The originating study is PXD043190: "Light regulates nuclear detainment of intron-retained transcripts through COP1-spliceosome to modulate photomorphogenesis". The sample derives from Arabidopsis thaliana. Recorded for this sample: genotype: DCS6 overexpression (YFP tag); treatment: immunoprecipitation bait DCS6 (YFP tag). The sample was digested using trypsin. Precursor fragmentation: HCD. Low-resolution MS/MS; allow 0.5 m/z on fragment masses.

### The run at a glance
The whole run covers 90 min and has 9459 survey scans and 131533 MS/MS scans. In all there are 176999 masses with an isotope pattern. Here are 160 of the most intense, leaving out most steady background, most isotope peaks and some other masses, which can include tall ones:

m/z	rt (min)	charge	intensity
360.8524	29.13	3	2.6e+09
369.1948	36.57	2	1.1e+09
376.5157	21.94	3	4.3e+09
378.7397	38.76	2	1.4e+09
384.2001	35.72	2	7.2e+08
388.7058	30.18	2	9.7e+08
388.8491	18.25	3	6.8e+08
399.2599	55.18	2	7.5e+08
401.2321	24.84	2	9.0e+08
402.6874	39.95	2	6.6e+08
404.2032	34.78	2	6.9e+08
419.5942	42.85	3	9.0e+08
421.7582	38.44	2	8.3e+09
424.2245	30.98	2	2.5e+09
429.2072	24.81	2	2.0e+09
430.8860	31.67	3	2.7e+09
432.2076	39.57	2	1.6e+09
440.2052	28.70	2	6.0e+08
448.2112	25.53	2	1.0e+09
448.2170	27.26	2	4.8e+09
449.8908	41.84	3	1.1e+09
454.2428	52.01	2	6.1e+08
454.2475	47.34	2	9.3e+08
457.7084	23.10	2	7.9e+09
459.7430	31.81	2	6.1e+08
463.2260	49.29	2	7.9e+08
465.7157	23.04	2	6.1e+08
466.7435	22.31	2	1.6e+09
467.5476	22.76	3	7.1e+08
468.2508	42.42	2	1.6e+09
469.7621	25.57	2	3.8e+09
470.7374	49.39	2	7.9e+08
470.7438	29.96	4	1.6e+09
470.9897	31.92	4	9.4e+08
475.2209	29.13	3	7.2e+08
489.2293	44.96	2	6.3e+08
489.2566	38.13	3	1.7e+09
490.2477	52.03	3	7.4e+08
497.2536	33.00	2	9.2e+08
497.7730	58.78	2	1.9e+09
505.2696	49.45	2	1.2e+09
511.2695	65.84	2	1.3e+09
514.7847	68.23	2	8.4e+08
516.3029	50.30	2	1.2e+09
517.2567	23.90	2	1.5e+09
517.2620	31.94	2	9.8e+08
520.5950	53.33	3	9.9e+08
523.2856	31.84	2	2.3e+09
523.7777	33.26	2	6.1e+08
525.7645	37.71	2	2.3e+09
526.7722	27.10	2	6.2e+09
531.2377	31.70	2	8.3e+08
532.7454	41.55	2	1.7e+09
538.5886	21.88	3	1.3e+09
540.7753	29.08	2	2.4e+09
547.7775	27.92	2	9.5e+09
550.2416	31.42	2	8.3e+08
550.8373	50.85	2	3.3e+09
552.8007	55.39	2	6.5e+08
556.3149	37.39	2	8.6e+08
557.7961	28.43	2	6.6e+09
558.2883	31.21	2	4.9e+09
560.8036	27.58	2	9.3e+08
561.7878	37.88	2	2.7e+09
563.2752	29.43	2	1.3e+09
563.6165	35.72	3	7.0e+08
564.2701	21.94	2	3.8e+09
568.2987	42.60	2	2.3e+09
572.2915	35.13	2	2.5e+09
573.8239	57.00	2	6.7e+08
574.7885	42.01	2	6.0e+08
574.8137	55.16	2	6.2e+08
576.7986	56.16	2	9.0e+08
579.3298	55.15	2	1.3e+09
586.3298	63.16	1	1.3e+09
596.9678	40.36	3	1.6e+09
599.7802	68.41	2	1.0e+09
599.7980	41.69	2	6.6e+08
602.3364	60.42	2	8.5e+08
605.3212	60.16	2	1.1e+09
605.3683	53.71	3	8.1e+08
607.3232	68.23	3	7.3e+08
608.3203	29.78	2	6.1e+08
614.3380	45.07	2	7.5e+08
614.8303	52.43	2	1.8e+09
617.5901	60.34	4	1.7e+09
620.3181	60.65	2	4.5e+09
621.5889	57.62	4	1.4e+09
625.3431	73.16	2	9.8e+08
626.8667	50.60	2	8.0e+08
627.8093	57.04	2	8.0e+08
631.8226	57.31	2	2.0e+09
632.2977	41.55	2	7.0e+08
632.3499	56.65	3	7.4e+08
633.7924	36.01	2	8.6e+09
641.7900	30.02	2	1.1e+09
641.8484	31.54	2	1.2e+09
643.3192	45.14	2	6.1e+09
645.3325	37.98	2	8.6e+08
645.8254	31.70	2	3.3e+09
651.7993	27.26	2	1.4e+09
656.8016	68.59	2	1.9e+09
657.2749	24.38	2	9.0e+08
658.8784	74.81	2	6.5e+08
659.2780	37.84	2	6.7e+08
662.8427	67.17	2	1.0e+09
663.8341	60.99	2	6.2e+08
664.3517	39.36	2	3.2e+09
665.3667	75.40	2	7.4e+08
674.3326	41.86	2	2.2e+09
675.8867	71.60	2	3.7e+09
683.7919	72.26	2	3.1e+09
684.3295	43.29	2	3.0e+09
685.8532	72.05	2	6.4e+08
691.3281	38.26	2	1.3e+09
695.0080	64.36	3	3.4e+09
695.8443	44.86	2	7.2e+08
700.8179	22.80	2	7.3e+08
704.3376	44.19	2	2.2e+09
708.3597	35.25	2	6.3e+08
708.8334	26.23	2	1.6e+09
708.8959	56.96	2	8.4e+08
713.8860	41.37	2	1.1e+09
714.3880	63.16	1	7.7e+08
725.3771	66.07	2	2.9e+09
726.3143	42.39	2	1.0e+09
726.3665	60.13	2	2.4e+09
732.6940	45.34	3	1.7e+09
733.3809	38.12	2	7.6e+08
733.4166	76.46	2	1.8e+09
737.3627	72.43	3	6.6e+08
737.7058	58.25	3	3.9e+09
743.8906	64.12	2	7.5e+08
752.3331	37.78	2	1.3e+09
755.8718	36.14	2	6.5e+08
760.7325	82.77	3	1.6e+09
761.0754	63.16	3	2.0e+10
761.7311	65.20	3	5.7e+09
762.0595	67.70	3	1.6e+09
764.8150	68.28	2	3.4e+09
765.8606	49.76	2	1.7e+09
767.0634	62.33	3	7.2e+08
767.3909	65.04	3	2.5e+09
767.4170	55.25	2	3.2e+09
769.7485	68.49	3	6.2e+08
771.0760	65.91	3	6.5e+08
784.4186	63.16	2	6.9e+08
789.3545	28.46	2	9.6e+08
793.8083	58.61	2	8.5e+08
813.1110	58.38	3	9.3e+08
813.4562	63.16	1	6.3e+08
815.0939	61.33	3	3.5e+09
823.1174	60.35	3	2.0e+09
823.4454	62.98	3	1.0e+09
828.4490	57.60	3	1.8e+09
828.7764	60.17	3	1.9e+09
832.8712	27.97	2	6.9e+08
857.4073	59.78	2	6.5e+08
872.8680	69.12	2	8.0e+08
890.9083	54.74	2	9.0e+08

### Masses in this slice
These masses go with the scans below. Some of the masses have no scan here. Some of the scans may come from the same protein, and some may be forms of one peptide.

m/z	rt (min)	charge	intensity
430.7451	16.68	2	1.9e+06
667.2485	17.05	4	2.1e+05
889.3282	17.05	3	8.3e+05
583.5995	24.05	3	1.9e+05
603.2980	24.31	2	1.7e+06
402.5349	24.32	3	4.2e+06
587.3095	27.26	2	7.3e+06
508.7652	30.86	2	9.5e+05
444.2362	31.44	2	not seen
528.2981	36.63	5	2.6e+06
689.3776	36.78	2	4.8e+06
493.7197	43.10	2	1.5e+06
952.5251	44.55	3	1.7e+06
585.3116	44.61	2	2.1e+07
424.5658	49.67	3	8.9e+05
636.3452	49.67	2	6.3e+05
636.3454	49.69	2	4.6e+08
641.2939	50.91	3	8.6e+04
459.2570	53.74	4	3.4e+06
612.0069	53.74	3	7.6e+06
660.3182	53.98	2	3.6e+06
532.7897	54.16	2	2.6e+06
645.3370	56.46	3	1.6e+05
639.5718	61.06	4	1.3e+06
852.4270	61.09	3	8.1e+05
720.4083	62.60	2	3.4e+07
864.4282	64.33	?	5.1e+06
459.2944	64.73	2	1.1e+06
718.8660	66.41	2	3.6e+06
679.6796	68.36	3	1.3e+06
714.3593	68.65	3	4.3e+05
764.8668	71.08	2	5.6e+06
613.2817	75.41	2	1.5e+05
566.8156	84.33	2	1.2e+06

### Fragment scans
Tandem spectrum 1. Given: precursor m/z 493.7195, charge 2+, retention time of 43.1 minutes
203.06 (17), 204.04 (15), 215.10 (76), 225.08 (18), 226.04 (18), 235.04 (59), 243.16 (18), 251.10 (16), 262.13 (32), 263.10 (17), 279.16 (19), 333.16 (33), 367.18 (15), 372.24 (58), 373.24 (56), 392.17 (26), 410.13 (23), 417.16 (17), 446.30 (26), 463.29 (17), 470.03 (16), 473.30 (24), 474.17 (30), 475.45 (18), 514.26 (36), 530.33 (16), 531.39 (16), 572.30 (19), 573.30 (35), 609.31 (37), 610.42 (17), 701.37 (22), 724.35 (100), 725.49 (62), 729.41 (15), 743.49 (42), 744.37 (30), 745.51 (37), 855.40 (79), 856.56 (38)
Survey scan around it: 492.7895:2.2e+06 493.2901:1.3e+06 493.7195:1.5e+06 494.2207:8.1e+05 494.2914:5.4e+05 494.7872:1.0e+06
Identified fragments: 262.13 -> y2 +DK | 333.16 -> y3 +A | 446.30 -> y4 +L | 609.31 -> y5 +Y | 724.35 -> y6 +D | 855.40 -> y7 +M | 263.10 -> b2 +MM | 235.04 -> a2 | 610.42 -> y5 isotope | 856.56 -> y7 isotope
Interpretation: MMDYLADK 99%

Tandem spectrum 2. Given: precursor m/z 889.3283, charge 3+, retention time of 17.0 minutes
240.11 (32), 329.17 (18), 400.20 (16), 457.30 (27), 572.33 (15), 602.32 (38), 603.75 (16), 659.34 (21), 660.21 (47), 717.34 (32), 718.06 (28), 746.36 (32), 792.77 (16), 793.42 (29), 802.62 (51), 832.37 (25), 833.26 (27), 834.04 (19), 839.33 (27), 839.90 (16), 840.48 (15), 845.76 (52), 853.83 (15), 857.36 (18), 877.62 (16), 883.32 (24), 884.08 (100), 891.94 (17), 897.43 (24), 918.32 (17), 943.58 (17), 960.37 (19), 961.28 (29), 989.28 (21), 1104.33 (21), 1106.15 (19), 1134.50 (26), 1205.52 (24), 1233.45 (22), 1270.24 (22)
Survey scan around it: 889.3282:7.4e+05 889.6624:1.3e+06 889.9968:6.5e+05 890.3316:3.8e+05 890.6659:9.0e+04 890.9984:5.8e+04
Identified fragments: 400.20 -> y3 +HED | 457.30 -> y4 +G | 572.33 -> y5 +D | 659.34 -> y6 +S | 746.36 -> y7 +S | 989.28 -> y9 +DQ | 1104.33 -> y10 +D | 1233.45 -> y11 +E | 853.83 -> y15^2 | 918.32 -> y16^2 +Q | 329.17 -> b3 +KEA | 602.32 -> b6 +TGD | 832.37 -> b8 +DD | 960.37 -> b9 +Q | 660.21 -> b12^2 +KDD | 839.33 -> b15^2 +DED | 961.28 -> b17^2 +DQ | 857.36 -> y8-17 | 240.11 -> b2-18 | 717.34 -> b7 or b13^2 | 883.32 -> parent-18^3
Interpretation: KEATGDDDQKDDDEDDQSSDGHED 99%

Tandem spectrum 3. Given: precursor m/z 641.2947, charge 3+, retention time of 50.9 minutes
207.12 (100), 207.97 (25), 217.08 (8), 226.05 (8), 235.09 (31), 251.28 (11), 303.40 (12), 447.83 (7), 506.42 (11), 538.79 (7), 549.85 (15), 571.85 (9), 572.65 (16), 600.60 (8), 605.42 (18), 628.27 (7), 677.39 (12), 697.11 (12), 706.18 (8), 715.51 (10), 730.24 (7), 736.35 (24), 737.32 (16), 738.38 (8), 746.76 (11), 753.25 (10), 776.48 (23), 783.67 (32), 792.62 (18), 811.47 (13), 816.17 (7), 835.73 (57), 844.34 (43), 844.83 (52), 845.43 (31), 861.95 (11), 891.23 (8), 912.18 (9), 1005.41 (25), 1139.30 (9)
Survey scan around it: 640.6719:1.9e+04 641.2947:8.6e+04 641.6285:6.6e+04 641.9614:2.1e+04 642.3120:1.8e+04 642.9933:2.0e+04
Identified fragments: 506.42 -> y4 | 605.42 -> y5 +V | 303.40 -> y5^2 | 776.48 -> y8 +GGG | 1005.41 -> y10 +ND | 571.85 -> y11^2 +H | 736.35 -> y14^2 +TLD | 844.83 -> y16^2 +SE | 235.09 -> b2 +SF | 835.73 -> y16-18^2 | 217.08 -> b2-18 | 207.12 -> a2
Interpretation: SFSETLDHNDGGGVMSLR 90%

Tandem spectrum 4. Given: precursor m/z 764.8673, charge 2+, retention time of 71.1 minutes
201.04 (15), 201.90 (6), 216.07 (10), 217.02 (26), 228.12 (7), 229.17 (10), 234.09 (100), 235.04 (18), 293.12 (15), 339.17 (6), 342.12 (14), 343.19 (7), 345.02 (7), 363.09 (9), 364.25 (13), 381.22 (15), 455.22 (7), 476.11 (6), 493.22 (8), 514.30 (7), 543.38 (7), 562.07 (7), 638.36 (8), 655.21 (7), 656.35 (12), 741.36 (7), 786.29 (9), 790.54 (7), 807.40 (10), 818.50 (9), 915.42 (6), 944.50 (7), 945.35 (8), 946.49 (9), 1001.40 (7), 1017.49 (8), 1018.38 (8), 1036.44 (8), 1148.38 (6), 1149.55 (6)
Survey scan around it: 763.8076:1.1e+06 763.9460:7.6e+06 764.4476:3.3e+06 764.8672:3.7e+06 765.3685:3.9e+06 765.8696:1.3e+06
Identified fragments: 234.09 -> y2 +SQ | 381.22 -> y3 +F | 1036.44 -> y9 | 201.04 -> b2 +SL | 364.25 -> b3 +Y | 493.22 -> b4 +E | 807.40 -> b7 +SNL | 216.07 -> y2-18 | 217.02 -> y2-17 | 363.09 -> y3-18 | 818.50 -> y7-17 | 562.07 -> b5-18 | 790.54 -> b7-17 | 1017.49 -> b9-18 | 1018.38 -> b9-17 or y9-18
Interpretation: SLYESNLNNLFSQ 99%

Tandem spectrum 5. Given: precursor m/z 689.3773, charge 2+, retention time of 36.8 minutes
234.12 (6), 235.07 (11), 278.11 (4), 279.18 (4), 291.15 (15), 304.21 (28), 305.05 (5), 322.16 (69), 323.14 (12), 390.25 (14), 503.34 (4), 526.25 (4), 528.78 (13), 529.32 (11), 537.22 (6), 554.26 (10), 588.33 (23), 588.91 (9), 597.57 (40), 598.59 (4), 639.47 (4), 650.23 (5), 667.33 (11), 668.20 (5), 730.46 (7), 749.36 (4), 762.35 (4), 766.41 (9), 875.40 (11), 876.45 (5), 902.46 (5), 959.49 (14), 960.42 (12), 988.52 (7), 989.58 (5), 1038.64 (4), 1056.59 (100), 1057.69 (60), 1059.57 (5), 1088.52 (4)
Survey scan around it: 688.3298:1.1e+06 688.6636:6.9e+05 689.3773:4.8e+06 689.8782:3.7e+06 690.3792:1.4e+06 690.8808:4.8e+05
Identified fragments: 234.12 -> y2 +SK | 291.15 -> y3 +G | 390.25 -> y4 +V | 503.34 -> y5 +I | 730.46 -> y7 +NL | 902.46 -> y9 +GD | 959.49 -> y10 +G | 1056.59 -> y11 +P | 528.78 -> y11^2 | 597.57 -> y12^2 +H | 322.16 -> b3 +AIH | 762.35 -> b8 | 875.40 -> b9 +L | 988.52 -> b10 +I | 1038.64 -> y11-18 | 588.33 -> y12-18^2 | 304.21 -> b3-18 | 1059.57 -> a11 | 876.45 -> b9 isotope | 989.58 -> b10 isotope | 1057.69 -> y11 isotope
Interpretation: AIHPGGDNLIVGSK 99%

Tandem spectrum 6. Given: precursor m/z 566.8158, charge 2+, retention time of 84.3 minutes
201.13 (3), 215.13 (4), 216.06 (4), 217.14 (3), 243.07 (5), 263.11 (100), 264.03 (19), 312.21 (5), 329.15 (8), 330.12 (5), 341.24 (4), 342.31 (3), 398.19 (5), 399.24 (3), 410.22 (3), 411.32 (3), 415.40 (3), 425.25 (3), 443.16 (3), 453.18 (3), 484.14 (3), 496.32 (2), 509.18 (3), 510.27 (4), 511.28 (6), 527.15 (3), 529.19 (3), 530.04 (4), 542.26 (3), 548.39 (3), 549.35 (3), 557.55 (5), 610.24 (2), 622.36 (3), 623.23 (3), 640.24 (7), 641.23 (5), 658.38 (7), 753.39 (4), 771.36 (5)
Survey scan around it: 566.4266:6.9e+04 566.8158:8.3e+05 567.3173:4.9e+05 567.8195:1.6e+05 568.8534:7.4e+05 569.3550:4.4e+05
Identified fragments: 263.11 -> y2 +PF | 243.07 -> b2 +IE | 330.12 -> b3 +S | 443.16 -> b4 +L | 658.38 -> b6 +SQ | 771.36 -> b7 +L | 425.25 -> b4-18 | 640.24 -> b6-18 | 753.39 -> b7-18 | 215.13 -> a2
Interpretation: IESLSQLVPF 99%

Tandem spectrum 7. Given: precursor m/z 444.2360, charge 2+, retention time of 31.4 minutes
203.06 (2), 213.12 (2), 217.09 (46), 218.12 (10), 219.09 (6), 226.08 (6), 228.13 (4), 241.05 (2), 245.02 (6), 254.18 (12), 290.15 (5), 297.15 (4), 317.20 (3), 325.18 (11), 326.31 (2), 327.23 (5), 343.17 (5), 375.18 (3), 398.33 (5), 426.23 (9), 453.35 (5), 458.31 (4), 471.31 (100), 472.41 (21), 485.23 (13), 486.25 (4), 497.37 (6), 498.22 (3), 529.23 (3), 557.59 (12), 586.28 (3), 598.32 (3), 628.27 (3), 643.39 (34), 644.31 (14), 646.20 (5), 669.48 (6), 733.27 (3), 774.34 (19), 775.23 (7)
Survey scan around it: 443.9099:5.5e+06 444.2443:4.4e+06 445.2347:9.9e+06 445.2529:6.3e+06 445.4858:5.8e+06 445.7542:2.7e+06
Identified fragments: 218.12 -> y2 +AK | 317.20 -> y3 +V | 471.31 -> y5 +PG | 586.28 -> y6 +D | 643.39 -> y7 +G | 774.34 -> y8 +M | 245.02 -> b2 +LM | 217.09 -> a2 | 472.41 -> y5 isotope | 644.31 -> y7 isotope | 775.23 -> y8 isotope
Interpretation: LMGDPGVAK 99%

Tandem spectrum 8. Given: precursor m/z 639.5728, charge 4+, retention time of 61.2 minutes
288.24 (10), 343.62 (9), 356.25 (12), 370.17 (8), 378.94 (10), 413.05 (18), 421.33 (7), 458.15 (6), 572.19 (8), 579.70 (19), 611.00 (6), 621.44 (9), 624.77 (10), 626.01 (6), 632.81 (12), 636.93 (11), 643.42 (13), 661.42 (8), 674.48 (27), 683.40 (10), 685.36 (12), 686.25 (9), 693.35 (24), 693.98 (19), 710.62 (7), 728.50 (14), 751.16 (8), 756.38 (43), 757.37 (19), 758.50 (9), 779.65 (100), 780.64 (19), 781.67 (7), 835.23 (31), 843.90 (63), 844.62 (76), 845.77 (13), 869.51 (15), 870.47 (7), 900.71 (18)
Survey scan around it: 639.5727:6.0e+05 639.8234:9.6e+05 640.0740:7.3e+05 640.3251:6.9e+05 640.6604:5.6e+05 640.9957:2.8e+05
Identified fragments: 288.24 -> y2 +LR | 643.42 -> y5 +ILE | 758.50 -> y6 +D | 636.93 -> y10^2 | 693.35 -> y11^2 +L | 751.16 -> y12^2 +D | 779.65 -> y13^2 +G | 843.90 -> y14^2 +E | 900.71 -> y15^2 +L | 685.36 -> b6 | 756.38 -> b7 +A | 378.94 -> b7^2 | 869.51 -> b8 +L | 757.37 -> b7 isotope | 870.47 -> b8 isotope
Interpretation: IGRDENALEGDLDNERDILELR 99%

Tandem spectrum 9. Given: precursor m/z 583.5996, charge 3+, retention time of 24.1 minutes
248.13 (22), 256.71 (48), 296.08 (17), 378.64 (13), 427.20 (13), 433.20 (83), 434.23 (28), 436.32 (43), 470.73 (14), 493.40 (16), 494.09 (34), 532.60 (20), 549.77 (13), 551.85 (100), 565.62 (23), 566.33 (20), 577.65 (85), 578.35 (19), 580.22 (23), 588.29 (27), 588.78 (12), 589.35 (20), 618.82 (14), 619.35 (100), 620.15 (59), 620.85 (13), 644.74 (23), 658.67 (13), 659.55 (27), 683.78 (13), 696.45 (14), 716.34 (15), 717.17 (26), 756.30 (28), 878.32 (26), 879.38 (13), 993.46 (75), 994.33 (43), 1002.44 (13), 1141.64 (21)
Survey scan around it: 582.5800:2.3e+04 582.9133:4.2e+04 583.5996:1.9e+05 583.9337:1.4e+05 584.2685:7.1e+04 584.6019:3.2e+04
Identified fragments: 433.20 -> y4 | 756.30 -> y6 +HW | 378.64 -> y6^2 | 436.32 -> y7^2 +D | 494.09 -> y8^2 +D | 696.45 -> y13^2 | 256.71 -> b5^2 | 878.32 -> b9 | 993.46 -> b10 +D | 565.62 -> b11^2 +H | 619.35 -> y5 or y11^2 | 658.67 -> b12^2 or y12-18^2 | 577.65 -> parent-18^3 | 434.23 -> y4 isotope | 879.38 -> b9 isotope | 994.33 -> b10 isotope
Interpretation: SNRGPPPGDDHWGSNR 90%

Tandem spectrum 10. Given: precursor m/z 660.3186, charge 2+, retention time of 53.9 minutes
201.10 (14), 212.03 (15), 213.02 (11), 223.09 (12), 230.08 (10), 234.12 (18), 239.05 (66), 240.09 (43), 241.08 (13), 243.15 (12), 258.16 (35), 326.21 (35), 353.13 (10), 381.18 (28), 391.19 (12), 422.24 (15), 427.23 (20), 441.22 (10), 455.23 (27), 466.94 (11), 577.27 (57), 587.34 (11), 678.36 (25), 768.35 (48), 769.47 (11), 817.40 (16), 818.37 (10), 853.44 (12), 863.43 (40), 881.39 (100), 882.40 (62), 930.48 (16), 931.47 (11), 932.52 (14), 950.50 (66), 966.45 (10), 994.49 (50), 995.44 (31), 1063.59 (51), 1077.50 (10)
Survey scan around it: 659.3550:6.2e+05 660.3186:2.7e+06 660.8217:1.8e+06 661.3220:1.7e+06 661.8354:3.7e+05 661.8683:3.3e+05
Identified fragments: 239.05 -> y2 +GY | 326.21 -> y3 +S | 768.35 -> y7 | 455.23 -> b4 | 881.39 -> b8 | 441.22 -> b8^2 | 994.49 -> b9 +I | 863.43 -> b8-18 | 1063.59 -> b10-18 | 427.23 -> a4 | 853.44 -> a8 | 769.47 -> y7 isotope | 882.40 -> b8 isotope | 995.44 -> b9 isotope
Interpretation: M(+15.99)GLHPSEIISGY 75%

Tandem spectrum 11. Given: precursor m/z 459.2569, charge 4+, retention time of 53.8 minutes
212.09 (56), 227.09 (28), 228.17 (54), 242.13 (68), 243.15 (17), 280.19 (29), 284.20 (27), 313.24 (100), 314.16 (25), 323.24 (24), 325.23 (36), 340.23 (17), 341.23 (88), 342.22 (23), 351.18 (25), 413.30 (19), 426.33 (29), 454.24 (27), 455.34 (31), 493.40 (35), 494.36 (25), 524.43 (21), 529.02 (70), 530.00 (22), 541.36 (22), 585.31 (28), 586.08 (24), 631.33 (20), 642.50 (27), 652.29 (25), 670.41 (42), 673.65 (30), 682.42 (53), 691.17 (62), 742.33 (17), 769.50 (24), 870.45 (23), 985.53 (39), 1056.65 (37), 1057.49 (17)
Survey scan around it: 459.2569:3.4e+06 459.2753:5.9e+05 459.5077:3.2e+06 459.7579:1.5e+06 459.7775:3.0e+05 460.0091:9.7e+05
Identified fragments: 284.20 -> y2 +HK | 413.30 -> y3 +E | 541.36 -> y4 +K | 670.41 -> y5 +E | 769.50 -> y6 +V | 870.45 -> y7 +T | 985.53 -> y8 +D | 493.40 -> y8^2 | 1056.65 -> y9 +A | 529.02 -> y9^2 | 585.31 -> y10^2 +L | 642.50 -> y11^2 +N | 691.17 -> y12^2 +P | 242.13 -> b3 +LAG | 341.23 -> b4 +V | 454.24 -> b5 +I | 652.29 -> y5-18 | 323.24 -> b4-18 | 313.24 -> a4 | 426.33 -> a5 | 1057.49 -> y9 isotope
Interpretation: LAGVIPNLADTVEKEHK 99%

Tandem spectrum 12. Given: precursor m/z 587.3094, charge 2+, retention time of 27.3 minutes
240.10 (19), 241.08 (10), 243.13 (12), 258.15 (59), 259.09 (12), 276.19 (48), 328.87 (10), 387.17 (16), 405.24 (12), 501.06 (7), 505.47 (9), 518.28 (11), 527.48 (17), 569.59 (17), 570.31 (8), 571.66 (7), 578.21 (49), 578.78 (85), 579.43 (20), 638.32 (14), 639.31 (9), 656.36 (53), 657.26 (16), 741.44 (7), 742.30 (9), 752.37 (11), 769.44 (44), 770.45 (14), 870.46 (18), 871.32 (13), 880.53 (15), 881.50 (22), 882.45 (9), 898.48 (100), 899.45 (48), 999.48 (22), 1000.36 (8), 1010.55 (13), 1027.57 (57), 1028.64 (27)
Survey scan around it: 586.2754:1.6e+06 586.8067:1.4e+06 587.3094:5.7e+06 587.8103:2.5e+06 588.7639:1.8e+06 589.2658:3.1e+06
Identified fragments: 276.19 -> y2 +EK | 405.24 -> y3 +E | 518.28 -> y4 +L | 656.36 -> b5 | 328.87 -> b5^2 | 769.44 -> b6 +L | 898.48 -> b7 +E | 1027.57 -> b8 +E | 258.15 -> y2-18 | 387.17 -> y3-18 | 638.32 -> b5-18 | 752.37 -> b6-17 | 880.53 -> b7-18 | 881.50 -> b7-17 | 1010.55 -> b8-17 | 741.44 -> a6 | 870.46 -> a7 | 578.78 -> parent-18^2 | 657.26 -> b5 isotope | 770.45 -> b6 isotope | 882.45 -> b7-17 isotope | 899.45 -> b7 isotope | 1028.64 -> b8 isotope
Interpretation: QREIELEEK 99%

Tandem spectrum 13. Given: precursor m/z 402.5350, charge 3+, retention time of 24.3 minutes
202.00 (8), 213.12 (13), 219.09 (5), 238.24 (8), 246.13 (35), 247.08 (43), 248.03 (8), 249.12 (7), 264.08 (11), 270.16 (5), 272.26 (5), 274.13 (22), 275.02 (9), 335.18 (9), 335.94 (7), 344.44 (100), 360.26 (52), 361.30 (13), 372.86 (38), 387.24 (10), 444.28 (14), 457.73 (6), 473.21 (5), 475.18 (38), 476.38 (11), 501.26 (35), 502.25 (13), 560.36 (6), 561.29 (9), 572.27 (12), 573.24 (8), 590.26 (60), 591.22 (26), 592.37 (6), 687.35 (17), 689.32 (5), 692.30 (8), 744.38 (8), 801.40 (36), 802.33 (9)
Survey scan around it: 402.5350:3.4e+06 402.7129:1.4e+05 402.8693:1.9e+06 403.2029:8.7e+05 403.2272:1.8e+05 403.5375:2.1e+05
Identified fragments: 360.26 -> y3 +GKR | 475.18 -> y4 +D | 238.24 -> y4^2 | 590.26 -> y5 +D | 687.35 -> y6 +P | 344.44 -> y6^2 | 744.38 -> y7 +G | 372.86 -> y7^2 | 801.40 -> y8 +G | 457.73 -> y9^2 +L | 572.27 -> y5-18 | 335.18 -> y6-18^2 | 274.13 -> b2-18 | 387.24 -> b3-18 | 444.28 -> b4-18 | 501.26 -> b5-18 | 264.08 -> a2 | 361.30 -> y3 isotope | 476.38 -> y4 isotope | 502.25 -> b5-18 isotope | 591.22 -> y5 isotope | 802.33 -> y8 isotope
Interpretation: QYLGGPDDGKR 99%

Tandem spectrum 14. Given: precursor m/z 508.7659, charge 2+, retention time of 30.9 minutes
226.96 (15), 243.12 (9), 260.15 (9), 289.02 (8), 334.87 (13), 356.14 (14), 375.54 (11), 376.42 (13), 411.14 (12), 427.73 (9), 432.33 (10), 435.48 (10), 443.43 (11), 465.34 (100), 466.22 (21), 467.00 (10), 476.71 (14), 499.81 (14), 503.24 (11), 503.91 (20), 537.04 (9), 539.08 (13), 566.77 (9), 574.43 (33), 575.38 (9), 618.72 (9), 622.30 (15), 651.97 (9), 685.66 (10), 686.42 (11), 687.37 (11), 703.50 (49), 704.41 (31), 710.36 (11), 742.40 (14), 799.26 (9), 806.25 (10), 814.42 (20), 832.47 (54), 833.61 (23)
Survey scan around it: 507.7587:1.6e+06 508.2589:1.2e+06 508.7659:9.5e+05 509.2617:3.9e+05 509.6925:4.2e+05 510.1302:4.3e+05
Identified fragments: 260.15 -> y2 +LK | 432.33 -> y4 +TA | 574.43 -> y6 +AA | 703.50 -> y7 +E | 832.47 -> y8 +E | 465.34 -> y9^2 +P | 686.42 -> b7 | 499.81 -> parent-18^2 | 575.38 -> y6 isotope | 833.61 -> y8 isotope
Interpretation: SPEEAATALK 99%

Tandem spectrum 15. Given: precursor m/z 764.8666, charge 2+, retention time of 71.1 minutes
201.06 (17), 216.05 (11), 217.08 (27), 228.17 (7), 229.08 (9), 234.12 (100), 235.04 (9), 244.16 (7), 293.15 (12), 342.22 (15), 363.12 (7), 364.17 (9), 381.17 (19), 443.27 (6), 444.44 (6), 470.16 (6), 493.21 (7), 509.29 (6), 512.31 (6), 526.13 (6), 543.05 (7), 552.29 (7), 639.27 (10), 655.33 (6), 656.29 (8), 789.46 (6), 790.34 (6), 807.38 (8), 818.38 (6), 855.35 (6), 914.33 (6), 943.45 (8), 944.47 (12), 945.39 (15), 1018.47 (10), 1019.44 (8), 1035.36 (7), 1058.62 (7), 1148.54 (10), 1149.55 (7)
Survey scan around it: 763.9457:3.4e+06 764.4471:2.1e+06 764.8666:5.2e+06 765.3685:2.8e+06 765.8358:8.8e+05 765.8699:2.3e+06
The same precursor as scan 4 and at about the same time. Shared peaks include that scan's b2, b3, b4, b7, y2 and y3.
Identified fragments: 234.12 -> y2 +SQ | 381.17 -> y3 +F | 201.06 -> b2 +SL | 364.17 -> b3 +Y | 493.21 -> b4 +E | 807.38 -> b7 +SNL | 1035.36 -> b9 +NN | 1148.54 -> b10 +L | 216.05 -> y2-18 | 217.08 -> y2-17 | 363.12 -> y3-18 | 818.38 -> y7-17 | 789.46 -> b7-18 | 790.34 -> b7-17 | 552.29 -> a5 | 1018.47 -> b9-17 or y9-18 | 1149.55 -> b10 isotope
Interpretation: SLYESNLNNLFSQ 99%

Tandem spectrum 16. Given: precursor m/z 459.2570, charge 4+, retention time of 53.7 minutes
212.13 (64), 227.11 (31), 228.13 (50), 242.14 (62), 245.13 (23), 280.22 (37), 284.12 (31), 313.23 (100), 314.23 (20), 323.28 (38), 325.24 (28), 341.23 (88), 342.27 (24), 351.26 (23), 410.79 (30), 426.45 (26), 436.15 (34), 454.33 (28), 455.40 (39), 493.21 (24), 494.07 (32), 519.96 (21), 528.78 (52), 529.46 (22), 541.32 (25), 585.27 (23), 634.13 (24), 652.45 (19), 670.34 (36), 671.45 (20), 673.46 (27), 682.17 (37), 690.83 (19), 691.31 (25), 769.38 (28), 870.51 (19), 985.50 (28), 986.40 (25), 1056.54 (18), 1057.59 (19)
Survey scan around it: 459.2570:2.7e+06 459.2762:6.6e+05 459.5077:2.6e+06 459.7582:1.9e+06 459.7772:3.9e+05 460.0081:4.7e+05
Same precursor as scan 11 and at about the same time. Shared peaks include scan 11's y6, y7, y8, y8^2, y9, y9^2, y10^2 and y12^2.
Identified fragments: 284.12 -> y2 +HK | 541.32 -> y4 +KE | 670.34 -> y5 +E | 769.38 -> y6 +V | 870.51 -> y7 +T | 985.50 -> y8 +D | 493.21 -> y8^2 | 1056.54 -> y9 +A | 528.78 -> y9^2 | 585.27 -> y10^2 +L | 691.31 -> y12^2 +PN | 242.14 -> b3 +LAG | 341.23 -> b4 +V | 454.33 -> b5 +I | 519.96 -> y9-18^2 | 313.23 -> a4 | 671.45 -> y5 isotope
Interpretation: LAGVIPNLADTVEKEHK 99%

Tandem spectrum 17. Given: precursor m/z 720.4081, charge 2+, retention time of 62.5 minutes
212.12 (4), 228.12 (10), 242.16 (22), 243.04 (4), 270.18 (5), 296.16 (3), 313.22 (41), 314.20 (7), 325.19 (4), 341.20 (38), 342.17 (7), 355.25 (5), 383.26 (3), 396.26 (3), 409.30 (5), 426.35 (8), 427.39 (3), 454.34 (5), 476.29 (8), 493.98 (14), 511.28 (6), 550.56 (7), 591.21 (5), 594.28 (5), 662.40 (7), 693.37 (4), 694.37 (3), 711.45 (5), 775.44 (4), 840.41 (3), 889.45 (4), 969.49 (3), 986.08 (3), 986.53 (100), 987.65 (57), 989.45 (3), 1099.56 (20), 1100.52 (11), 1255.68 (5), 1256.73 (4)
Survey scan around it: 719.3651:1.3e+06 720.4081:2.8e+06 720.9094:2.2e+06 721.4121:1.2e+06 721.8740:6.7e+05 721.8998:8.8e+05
Against scan 11, this peptide measures about 394.20 Da lighter. The peaks in common include that scan's b3, b4 and b5. Shifted by that mass, divided by the ion's charge: scan 11's y7 to 476.29 (y4 here), y9 to 662.40 (y6 here), y12^2 to 493.98 (y9^2 here).
Identified fragments: 476.29 -> y4 | 662.40 -> y6 +AD | 775.44 -> y7 +L | 889.45 -> y8 +N | 986.53 -> y9 +P | 493.98 -> y9^2 | 1099.56 -> y10 +I | 550.56 -> y10^2 | 1255.68 -> y12 +GV | 242.16 -> b3 +LAG | 341.20 -> b4 +V | 454.34 -> b5 +I | 969.49 -> y9-17 | 313.22 -> a4 | 426.35 -> a5 | 711.45 -> parent-18^2 | 987.65 -> y9 isotope | 1100.52 -> y10 isotope | 1256.73 -> y12 isotope
Interpretation: LAGVIPNLADTVEK 99%

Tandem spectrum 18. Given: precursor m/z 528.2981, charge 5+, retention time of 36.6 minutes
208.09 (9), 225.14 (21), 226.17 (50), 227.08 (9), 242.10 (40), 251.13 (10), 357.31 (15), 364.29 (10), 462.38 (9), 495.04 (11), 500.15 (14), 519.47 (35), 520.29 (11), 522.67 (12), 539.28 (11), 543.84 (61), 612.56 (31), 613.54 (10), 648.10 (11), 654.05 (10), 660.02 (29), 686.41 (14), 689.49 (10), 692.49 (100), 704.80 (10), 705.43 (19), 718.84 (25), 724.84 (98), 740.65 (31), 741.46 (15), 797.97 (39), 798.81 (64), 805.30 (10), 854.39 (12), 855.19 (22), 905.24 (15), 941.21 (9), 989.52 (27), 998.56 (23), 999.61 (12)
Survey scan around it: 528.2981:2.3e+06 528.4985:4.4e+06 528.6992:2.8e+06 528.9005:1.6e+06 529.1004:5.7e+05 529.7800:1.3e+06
Identified fragments: 357.31 -> y3 +PLK | 998.56 -> y9 | 612.56 -> y11^2 +PK | 648.10 -> y12^2 +A | 704.80 -> y13^2 +N | 740.65 -> y14^2 +A | 797.97 -> y15^2 +D | 854.39 -> y16^2 +I | 905.24 -> y17^2 +T | 989.52 -> y19^2 +PA | 660.02 -> y19^3 | 692.49 -> y20^3 +P | 724.84 -> y21^3 +P | 242.10 -> b2 +LQ | 522.67 -> b10^2 | 999.61 -> y9 isotope
Interpretation: LQPKPPPATIDANAPKPTGEKEPLK 99%

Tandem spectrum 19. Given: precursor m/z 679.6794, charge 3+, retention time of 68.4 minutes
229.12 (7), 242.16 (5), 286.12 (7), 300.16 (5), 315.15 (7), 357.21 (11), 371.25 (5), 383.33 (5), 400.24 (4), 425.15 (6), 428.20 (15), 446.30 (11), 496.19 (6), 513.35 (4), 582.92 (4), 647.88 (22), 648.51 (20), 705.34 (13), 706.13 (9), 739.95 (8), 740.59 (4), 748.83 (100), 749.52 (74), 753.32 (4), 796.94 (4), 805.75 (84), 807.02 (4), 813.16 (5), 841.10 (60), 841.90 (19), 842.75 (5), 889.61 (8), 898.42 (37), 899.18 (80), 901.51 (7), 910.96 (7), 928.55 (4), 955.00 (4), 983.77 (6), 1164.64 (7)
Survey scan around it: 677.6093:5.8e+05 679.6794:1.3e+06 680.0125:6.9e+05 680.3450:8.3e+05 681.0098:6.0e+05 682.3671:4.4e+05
Identified fragments: 446.30 -> y4 | 647.88 -> y11^2 | 705.34 -> y12^2 +D | 748.83 -> y13^2 +S | 805.75 -> y14^2 +I | 841.10 -> y15^2 +A | 898.42 -> y16^2 +D | 955.00 -> y17^2 +L | 983.77 -> y18^2 +G | 242.16 -> b3 +AGL | 357.21 -> b4 +D | 428.20 -> b5 +A | 229.12 -> y2-17 | 300.16 -> y3-17 | 739.95 -> y13-18^2 | 889.61 -> y16-18^2 | 400.24 -> a5 | 513.35 -> a6
Interpretation: AGLDAISDTYSIIRDEAAR 99%

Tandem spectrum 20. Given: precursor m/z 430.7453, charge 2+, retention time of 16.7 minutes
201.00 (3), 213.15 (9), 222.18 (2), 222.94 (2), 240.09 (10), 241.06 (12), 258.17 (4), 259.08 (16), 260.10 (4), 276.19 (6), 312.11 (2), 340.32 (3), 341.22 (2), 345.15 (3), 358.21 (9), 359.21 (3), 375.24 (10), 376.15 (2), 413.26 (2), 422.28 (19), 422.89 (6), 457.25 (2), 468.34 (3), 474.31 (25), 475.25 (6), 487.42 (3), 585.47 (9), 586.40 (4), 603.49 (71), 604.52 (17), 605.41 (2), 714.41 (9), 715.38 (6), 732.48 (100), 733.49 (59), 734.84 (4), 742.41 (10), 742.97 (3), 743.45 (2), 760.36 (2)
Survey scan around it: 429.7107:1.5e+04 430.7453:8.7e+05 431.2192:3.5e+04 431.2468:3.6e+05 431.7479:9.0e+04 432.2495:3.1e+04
Identified fragments: 276.19 -> y2 +TR | 375.24 -> y3 +V | 474.31 -> y4 +V | 603.49 -> y5 +E | 732.48 -> y6 +E | 585.47 -> b5 | 259.08 -> y2-17 | 358.21 -> y3-17 | 457.25 -> y4-17 | 714.41 -> y6-18 | 240.09 -> b2-18 | 241.06 -> b2-17 | 468.34 -> b4-18 | 376.15 -> y3 isotope | 475.25 -> y4 isotope | 604.52 -> y5 isotope | 733.49 -> y6 isotope
Interpretation: KEEVVTR 99%

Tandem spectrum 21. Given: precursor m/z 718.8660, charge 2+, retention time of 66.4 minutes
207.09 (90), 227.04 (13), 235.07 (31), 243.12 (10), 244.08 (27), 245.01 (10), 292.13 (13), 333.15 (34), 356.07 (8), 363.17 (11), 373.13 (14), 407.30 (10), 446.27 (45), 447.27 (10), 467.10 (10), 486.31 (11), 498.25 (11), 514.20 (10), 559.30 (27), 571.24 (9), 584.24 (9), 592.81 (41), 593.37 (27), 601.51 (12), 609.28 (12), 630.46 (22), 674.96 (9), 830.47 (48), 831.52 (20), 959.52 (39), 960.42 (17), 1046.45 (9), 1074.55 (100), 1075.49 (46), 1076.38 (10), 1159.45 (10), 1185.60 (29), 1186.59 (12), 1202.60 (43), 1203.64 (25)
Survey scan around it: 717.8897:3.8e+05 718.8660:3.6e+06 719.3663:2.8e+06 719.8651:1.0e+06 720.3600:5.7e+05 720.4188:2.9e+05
Identified fragments: 333.15 -> y3 +GEK | 446.27 -> y4 +L | 559.30 -> y5 +I | 630.46 -> y6 +A | 830.47 -> y8 +LS | 959.52 -> y9 +E | 1074.55 -> y10 +D | 1202.60 -> y11 +Q | 235.07 -> b2 +AY | 363.17 -> b3 +Q | 1185.60 -> y11-17 | 592.81 -> y11-18^2 | 207.09 -> a2 | 447.27 -> y4 isotope | 831.52 -> y8 isotope | 960.42 -> y9 isotope | 1075.49 -> y10 isotope | 1186.59 -> y11-17 isotope | 1203.64 -> y11 isotope
Interpretation: AYQDELSAILGEK 99%

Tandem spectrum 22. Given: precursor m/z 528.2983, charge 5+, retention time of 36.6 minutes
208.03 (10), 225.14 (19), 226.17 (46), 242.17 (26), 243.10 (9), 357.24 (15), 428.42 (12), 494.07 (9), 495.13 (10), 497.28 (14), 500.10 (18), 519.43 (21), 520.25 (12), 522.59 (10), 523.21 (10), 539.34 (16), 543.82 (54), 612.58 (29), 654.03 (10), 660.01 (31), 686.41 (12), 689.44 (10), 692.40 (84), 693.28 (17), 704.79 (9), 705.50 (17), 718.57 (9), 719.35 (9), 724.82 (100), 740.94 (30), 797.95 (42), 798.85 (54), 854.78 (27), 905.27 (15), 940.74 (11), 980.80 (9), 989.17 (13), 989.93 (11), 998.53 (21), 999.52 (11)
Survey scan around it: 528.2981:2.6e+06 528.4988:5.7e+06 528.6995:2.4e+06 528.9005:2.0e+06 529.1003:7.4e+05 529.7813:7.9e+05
The same precursor as scan 18 and at about the same time. Shared peaks include that scan's y13^2, y15^2, y16^2, y17^2, y19^2, y19^3, y20^3 and y21^3.
Identified fragments: 357.24 -> y3 +PLK | 998.53 -> y9 | 612.58 -> y11^2 +PK | 704.79 -> y13^2 +NA | 494.07 -> y14^3 +A | 797.95 -> y15^2 +D | 854.78 -> y16^2 +I | 905.27 -> y17^2 +T | 940.74 -> y18^2 +A | 989.17 -> y19^2 +P | 660.01 -> y19^3 | 692.40 -> y20^3 +P | 724.82 -> y21^3 +P | 242.17 -> b2 +LQ | 522.59 -> b10^2 | 999.52 -> y9 isotope
Interpretation: LQPKPPPATIDANAPKPTGEKEPLK 99%

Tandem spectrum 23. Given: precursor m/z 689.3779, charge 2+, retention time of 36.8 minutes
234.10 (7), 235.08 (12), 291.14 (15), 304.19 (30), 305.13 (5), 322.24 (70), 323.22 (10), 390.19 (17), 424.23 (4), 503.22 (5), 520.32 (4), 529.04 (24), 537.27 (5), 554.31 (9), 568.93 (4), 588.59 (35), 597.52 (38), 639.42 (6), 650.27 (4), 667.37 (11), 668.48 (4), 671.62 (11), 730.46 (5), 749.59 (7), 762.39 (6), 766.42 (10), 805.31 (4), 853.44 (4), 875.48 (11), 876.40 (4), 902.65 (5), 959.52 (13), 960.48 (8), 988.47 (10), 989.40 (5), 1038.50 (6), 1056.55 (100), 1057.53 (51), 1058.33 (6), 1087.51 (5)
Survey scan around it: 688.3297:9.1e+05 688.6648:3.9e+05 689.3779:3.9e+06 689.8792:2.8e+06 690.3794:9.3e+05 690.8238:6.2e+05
The same precursor as scan 5 and at about the same time. Recurring here: that scan's y3, y4, y5, y7, y10, y11, y11^2 and y12^2.
Identified fragments: 234.10 -> y2 +SK | 291.14 -> y3 +G | 390.19 -> y4 +V | 503.22 -> y5 +I | 730.46 -> y7 +NL | 959.52 -> y10 +GGD | 1056.55 -> y11 +P | 529.04 -> y11^2 | 597.52 -> y12^2 +H | 322.24 -> b3 +AIH | 762.39 -> b8 | 875.48 -> b9 +L | 988.47 -> b10 +I | 1087.51 -> b11 +V | 1038.50 -> y11-18 | 304.19 -> b3-18 | 876.40 -> b9 isotope | 989.40 -> b10 isotope | 1057.53 -> y11 isotope
Interpretation: AIHPGGDNLIVGSK 99%

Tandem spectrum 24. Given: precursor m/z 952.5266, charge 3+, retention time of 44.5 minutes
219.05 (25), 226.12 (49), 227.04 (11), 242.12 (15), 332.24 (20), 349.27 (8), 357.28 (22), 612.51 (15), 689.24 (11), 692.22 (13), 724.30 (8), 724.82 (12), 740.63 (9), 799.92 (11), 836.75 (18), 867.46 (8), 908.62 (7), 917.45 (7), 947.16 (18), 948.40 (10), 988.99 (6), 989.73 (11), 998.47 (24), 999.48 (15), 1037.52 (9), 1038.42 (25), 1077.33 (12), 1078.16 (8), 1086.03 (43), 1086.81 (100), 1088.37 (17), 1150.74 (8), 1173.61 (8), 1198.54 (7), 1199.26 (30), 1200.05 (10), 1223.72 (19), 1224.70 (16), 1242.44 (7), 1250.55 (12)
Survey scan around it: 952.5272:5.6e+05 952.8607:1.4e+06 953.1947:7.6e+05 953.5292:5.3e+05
Against scan 22, this peptide measures about 218.10 Da heavier. The peaks in common include scan 22's y3, y9, y11^2, y19^2 and y20^3.
Identified fragments: 357.28 -> y3 +PLK | 998.47 -> y9 | 1223.72 -> y11 +PK | 612.51 -> y11^2 | 740.63 -> y14^2 +ANA | 988.99 -> y19^2 | 1037.52 -> y20^2 +P | 692.22 -> y20^3 | 1086.03 -> y21^2 +P | 1198.54 -> y23^2 +PK | 219.05 -> b2 +AF | 332.24 -> b3 +L | 689.24 -> b13^2 | 1250.55 -> b24^2 | 242.12 -> y2-18 | 1077.33 -> y21-18^2 | 724.82 -> b14^2 or y21^3 | 999.48 -> y9 isotope | 1224.70 -> y11 isotope
Interpretation: AFLQPKPPPATIDANAPKPTGEKEPLK 90%

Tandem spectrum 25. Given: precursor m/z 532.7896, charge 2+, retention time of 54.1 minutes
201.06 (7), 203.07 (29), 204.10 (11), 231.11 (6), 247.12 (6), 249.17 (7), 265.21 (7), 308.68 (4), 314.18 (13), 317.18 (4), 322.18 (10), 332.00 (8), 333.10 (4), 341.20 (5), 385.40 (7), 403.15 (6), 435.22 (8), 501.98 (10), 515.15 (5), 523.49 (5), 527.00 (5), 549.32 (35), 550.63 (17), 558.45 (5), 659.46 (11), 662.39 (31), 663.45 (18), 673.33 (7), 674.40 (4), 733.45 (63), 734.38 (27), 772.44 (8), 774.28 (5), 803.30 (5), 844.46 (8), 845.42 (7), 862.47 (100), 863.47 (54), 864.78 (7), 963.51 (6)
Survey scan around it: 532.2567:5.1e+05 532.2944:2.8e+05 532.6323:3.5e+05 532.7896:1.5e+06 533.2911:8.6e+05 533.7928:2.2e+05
Identified fragments: 322.18 -> y2 +FR | 435.22 -> y3 +L | 549.32 -> y4 +N | 662.39 -> y5 +I | 733.45 -> y6 +A | 862.47 -> y7 +E | 963.51 -> y8 +T | 203.07 -> b2 +TT | 403.15 -> b4 +EA | 844.46 -> y7-18 | 314.18 -> b3-18 | 332.00 -> b3 or y5^2 | 734.38 -> y6 isotope | 863.47 -> y7 isotope
Interpretation: TTEAINLFR 99%

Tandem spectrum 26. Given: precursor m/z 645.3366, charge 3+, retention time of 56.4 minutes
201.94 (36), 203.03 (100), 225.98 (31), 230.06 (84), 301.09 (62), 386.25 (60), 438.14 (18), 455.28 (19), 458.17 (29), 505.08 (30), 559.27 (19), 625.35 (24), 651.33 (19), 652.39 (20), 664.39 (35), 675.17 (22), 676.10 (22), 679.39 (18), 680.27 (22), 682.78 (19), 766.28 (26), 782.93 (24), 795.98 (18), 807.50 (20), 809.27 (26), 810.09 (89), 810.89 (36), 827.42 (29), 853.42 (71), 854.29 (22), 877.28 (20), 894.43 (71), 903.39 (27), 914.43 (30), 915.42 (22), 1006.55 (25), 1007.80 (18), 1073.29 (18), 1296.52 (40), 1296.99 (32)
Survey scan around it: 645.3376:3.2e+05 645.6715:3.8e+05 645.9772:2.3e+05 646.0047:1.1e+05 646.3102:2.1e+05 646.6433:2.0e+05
Identified fragments: 386.25 -> y4 | 651.33 -> y6 +QH | 1006.55 -> y9 +LEI | 625.35 -> y11^2 +NE | 675.17 -> y12^2 +V | 853.42 -> y16^2 | 230.06 -> b2 +ND | 301.09 -> b3 +A | 894.43 -> b17^2 | 559.27 -> y10-18^2 | 455.28 -> b5-18 | 201.94 -> a2 | 766.28 -> b14-18^2 or b14-17^2
Interpretation: NDAATIVNELEIQHPAAK 90%

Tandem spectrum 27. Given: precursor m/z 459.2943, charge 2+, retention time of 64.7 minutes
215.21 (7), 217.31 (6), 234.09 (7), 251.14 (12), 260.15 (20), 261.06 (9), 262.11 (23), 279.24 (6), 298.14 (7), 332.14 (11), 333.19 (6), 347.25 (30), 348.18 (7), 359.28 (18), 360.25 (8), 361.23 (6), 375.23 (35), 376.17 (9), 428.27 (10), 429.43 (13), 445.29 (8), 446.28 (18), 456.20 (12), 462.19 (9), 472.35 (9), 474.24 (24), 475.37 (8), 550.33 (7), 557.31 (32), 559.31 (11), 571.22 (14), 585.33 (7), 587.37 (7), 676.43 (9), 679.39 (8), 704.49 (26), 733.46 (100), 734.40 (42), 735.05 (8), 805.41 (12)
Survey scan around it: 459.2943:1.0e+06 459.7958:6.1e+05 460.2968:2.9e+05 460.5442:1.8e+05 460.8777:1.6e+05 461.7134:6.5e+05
Identified fragments: 260.15 -> y2 +LK | 359.28 -> y3 +V | 472.35 -> y4 +L | 676.43 -> y6 +GF | 733.46 -> y7 +G | 446.28 -> b5 | 559.31 -> b6 +L | 428.27 -> b5-18 | 734.40 -> y7 isotope
Interpretation: ALGGFLVLK 99%

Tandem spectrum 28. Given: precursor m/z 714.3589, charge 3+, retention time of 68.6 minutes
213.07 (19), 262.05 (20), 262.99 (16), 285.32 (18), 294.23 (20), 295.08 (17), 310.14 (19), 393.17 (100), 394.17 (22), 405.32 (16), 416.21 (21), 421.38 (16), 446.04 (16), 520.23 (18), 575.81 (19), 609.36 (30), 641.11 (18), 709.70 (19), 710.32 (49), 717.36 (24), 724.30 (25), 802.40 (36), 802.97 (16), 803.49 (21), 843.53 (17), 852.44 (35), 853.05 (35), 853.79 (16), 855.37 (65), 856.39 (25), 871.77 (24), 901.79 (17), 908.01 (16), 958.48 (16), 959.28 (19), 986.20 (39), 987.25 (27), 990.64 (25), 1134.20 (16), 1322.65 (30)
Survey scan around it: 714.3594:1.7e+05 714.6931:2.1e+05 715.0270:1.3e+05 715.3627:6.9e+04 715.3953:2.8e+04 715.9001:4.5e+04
Against scan 1, the neutral mass is about 1154.63 Da heavier. Shared peaks include that scan's y2, y4, y5, y6 and y7.
Identified fragments: 262.05 -> y2 +DK | 446.04 -> y4 +LA | 609.36 -> y5 +Y | 724.30 -> y6 +D | 855.37 -> y7 +M | 986.20 -> y8 +M | 710.32 -> y12^2 | 802.40 -> y14^2 +GK | 901.79 -> y16^2 +VV | 958.48 -> y17^2 +L | 520.23 -> b5-18 | 856.39 -> y7 isotope | 987.25 -> y8 isotope
Interpretation: EPLVVGKPSTFMMDYLADK 99%

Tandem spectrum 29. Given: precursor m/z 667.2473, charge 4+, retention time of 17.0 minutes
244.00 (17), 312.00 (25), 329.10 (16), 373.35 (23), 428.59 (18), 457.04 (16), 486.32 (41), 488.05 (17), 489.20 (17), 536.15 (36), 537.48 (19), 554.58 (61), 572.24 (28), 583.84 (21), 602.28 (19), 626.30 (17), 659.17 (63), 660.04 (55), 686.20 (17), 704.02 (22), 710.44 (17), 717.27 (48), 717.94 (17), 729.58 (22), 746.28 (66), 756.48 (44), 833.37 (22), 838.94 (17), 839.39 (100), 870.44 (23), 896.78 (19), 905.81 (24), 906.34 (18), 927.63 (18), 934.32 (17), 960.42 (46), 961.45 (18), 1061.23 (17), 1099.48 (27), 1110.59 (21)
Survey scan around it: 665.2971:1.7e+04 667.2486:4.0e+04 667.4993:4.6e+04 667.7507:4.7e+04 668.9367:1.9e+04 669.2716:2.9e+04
Same neutral mass as scan 2, at another charge and at about the same time. Recurring here: scan 2's b3, b6, b9, b15^2, y4, y5, y6 and y7.
Identified fragments: 457.04 -> y4 | 572.24 -> y5 +D | 659.17 -> y6 +S | 746.28 -> y7 +S | 329.10 -> b3 +KEA | 602.28 -> b6 +TGD | 960.42 -> b9 +DDQ | 839.39 -> b15^2 | 896.78 -> b16^2 +D | 756.48 -> b21^3 | 717.27 -> b7 or b13^2 | 961.45 -> b9 isotope
Interpretation: KEATGDDDQKDDDEDDQSSDGHED 99%

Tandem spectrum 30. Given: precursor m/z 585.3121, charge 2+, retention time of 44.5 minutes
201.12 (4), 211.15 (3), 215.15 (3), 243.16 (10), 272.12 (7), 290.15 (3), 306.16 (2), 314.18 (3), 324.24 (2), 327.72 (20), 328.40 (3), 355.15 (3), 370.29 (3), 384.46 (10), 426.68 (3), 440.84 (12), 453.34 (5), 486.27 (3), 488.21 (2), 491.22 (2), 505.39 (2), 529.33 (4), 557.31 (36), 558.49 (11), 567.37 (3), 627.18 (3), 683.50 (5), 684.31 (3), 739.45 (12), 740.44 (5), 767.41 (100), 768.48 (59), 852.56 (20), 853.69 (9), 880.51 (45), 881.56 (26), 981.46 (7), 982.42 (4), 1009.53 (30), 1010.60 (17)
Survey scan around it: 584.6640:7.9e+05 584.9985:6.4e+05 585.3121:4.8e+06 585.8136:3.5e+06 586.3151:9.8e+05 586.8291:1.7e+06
Identified fragments: 290.15 -> y3 +EAA | 486.27 -> b4 | 557.31 -> b5 +A | 327.72 -> b6^2 +P | 767.41 -> b7 +L | 384.46 -> b7^2 | 880.51 -> b8 +I | 440.84 -> b8^2 | 1009.53 -> b9 +E | 272.12 -> y3-18 | 529.33 -> a5 | 739.45 -> a7 | 852.56 -> a8 | 981.46 -> a9 | 558.49 -> b5 isotope | 768.48 -> b7 isotope | 881.56 -> b8 isotope | 1010.60 -> b9 isotope
Interpretation: REEAAPLIEAA 99%

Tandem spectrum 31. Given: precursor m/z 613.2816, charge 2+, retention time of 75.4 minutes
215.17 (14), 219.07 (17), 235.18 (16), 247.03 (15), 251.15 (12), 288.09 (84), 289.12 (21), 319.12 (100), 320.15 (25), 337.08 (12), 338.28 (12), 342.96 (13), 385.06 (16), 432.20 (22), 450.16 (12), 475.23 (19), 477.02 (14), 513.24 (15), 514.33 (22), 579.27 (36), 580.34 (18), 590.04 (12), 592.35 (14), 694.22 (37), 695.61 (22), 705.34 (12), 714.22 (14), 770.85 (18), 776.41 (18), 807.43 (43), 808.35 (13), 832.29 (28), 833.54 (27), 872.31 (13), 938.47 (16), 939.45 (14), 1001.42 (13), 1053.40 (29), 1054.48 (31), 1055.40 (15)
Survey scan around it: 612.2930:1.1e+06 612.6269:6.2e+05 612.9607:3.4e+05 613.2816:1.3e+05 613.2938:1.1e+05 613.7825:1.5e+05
Identified fragments: 319.12 -> y2 +HY | 432.20 -> y3 +L | 579.27 -> y4 +F | 694.22 -> y5 +D | 807.43 -> y6 +L | 938.47 -> y7 +M | 1053.40 -> y8 +D | 288.09 -> b3 +TAD | 580.34 -> y4 isotope | 808.35 -> y6 isotope
Interpretation: TADMLDFLHY 99%

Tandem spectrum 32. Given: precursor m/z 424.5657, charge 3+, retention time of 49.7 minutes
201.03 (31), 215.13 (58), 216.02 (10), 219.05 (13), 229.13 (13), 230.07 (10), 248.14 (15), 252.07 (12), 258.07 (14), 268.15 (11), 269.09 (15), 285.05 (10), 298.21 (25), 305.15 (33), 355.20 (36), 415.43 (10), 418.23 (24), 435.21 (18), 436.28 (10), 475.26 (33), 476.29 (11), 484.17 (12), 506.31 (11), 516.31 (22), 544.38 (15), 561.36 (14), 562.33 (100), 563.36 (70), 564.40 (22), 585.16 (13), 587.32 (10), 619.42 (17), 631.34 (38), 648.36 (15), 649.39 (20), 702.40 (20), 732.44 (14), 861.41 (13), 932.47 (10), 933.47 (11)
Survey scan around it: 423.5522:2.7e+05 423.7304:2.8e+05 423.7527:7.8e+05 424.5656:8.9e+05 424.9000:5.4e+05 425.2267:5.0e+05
Identified fragments: 248.14 -> y2 +TK | 305.15 -> y3 +G | 418.23 -> y4 +L | 475.26 -> y5 +G | 562.33 -> y6 +S | 732.44 -> y8 +GL | 861.41 -> y9 +E | 932.47 -> y10 +A | 484.17 -> b10^2 | 506.31 -> y11-18^2 | 215.13 -> a2 | 476.29 -> y5 isotope
Interpretation: EIPAEGLSGLGTK 99%

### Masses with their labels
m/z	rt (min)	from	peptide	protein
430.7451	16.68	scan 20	KEEVVTR	RPL31A (or a close relative)
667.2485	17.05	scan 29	KEATGDDDQKDDDEDDQSSDGHED	Uncharacterized protein (A0A384KXG3)
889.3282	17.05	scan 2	KEATGDDDQKDDDEDDQSSDGHED	Uncharacterized protein (A0A384KXG3)
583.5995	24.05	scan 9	SNRGPPPGDDHWGSNR	TIF3A1
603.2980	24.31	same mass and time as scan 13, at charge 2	QYLGGPDDGKR	PGLP1B (or a close relative)
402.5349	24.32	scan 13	QYLGGPDDGKR	PGLP1B (or a close relative)
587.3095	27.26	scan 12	QREIELEEK	TIF3A1
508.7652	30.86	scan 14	SPEEAATALK	hypothetical protein (A0A654FMW9)
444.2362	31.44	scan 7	LMGDPGVAK	MCM7
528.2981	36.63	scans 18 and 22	LQPKPPPATIDANAPKPTGEKEPLK	Uncharacterized protein (A0A384KXG3)
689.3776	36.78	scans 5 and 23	AIHPGGDNLIVGSK	BOP1
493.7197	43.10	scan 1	MMDYLADK	PGLP1B (or a close relative)
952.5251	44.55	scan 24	AFLQPKPPPATIDANAPKPTGEKEPLK	Uncharacterized protein (A0A384KXG3)
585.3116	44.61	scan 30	REEAAPLIEAA	TIF3A1
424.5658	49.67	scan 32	EIPAEGLSGLGTK	RPL31A (or a close relative)
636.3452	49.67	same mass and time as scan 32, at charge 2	EIPAEGLSGLGTK	RPL31A (or a close relative)
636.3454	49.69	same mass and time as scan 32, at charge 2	EIPAEGLSGLGTK	RPL31A (or a close relative)
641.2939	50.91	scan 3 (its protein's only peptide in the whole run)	SFSETLDHNDGGGVMSLR	CYP81D1 (rests on one peptide)
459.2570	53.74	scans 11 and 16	LAGVIPNLADTVEKEHK	TIF3A1
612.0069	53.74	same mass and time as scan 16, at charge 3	LAGVIPNLADTVEKEHK	TIF3A1
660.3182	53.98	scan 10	M(+15.99)GLHPSEIISGY (uncertain)	CCT8, if the peptide is right
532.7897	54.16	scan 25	TTEAINLFR	MEE40
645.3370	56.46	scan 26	NDAATIVNELEIQHPAAK	CCT8
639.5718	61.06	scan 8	IGRDENALEGDLDNERDILELR	CALS9
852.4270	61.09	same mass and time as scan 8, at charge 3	IGRDENALEGDLDNERDILELR	CALS9
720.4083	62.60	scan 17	LAGVIPNLADTVEK	TIF3A1
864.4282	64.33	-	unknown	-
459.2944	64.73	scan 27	ALGGFLVLK	Uncharacterized protein (A0A384KXG3)
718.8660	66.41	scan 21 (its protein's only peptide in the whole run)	AYQDELSAILGEK	VPS20.2 (rests on one peptide)
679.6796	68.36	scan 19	AGLDAISDTYSIIRDEAAR	MCM7
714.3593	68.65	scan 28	EPLVVGKPSTFMMDYLADK	PGLP1B (or a close relative)
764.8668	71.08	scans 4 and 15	SLYESNLNNLFSQ	CRRSP38
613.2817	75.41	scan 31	TADMLDFLHY	CALS9
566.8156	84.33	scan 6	IESLSQLVPF	TIF3A1

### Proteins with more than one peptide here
- Scans 1, 13 and 28: 3 peptides of Phosphoglycolate phosphatase 1B, chloroplastic (PGLP1B, P0DKC4). These scans cover residues 184-194 and 275-293 of its 362 residues. Each could also come from a close relative.
- Scans 2, 18, 22, 24, 27 and 29: 4 peptides of Uncharacterized protein (AXX17_At3g46660, A0A384KXG3). These scans cover residues 31-57, 98-106 and 122-145 of its 145 residues.
- Scans 6, 9, 11, 12, 16, 17 and 30: 6 peptides of Eukaryotic translation initiation factor 3 subunit A (TIF3A1, Q9LD55). These scans cover residues 467-476, 546-562, 696-706, 842-850 and 922-937 of its 987 residues.
- Scans 7 and 19: 2 peptides of DNA replication licensing factor MCM7 (MCM7, P43299). These scans cover residues 374-382 and 648-666 of its 716 residues.
- Scans 8 and 31: 2 peptides of Callose synthase 9 (CALS9, Q9SFU6). These scans cover residues 248-257 and 1103-1124 of its 1890 residues.
- Scans 20 and 32: 2 peptides of Large ribosomal subunit protein eL31z (RPL31A, Q9SLL7). These scans cover residues 8-14 and 101-113 of its 119 residues. Each could also come from a close relative.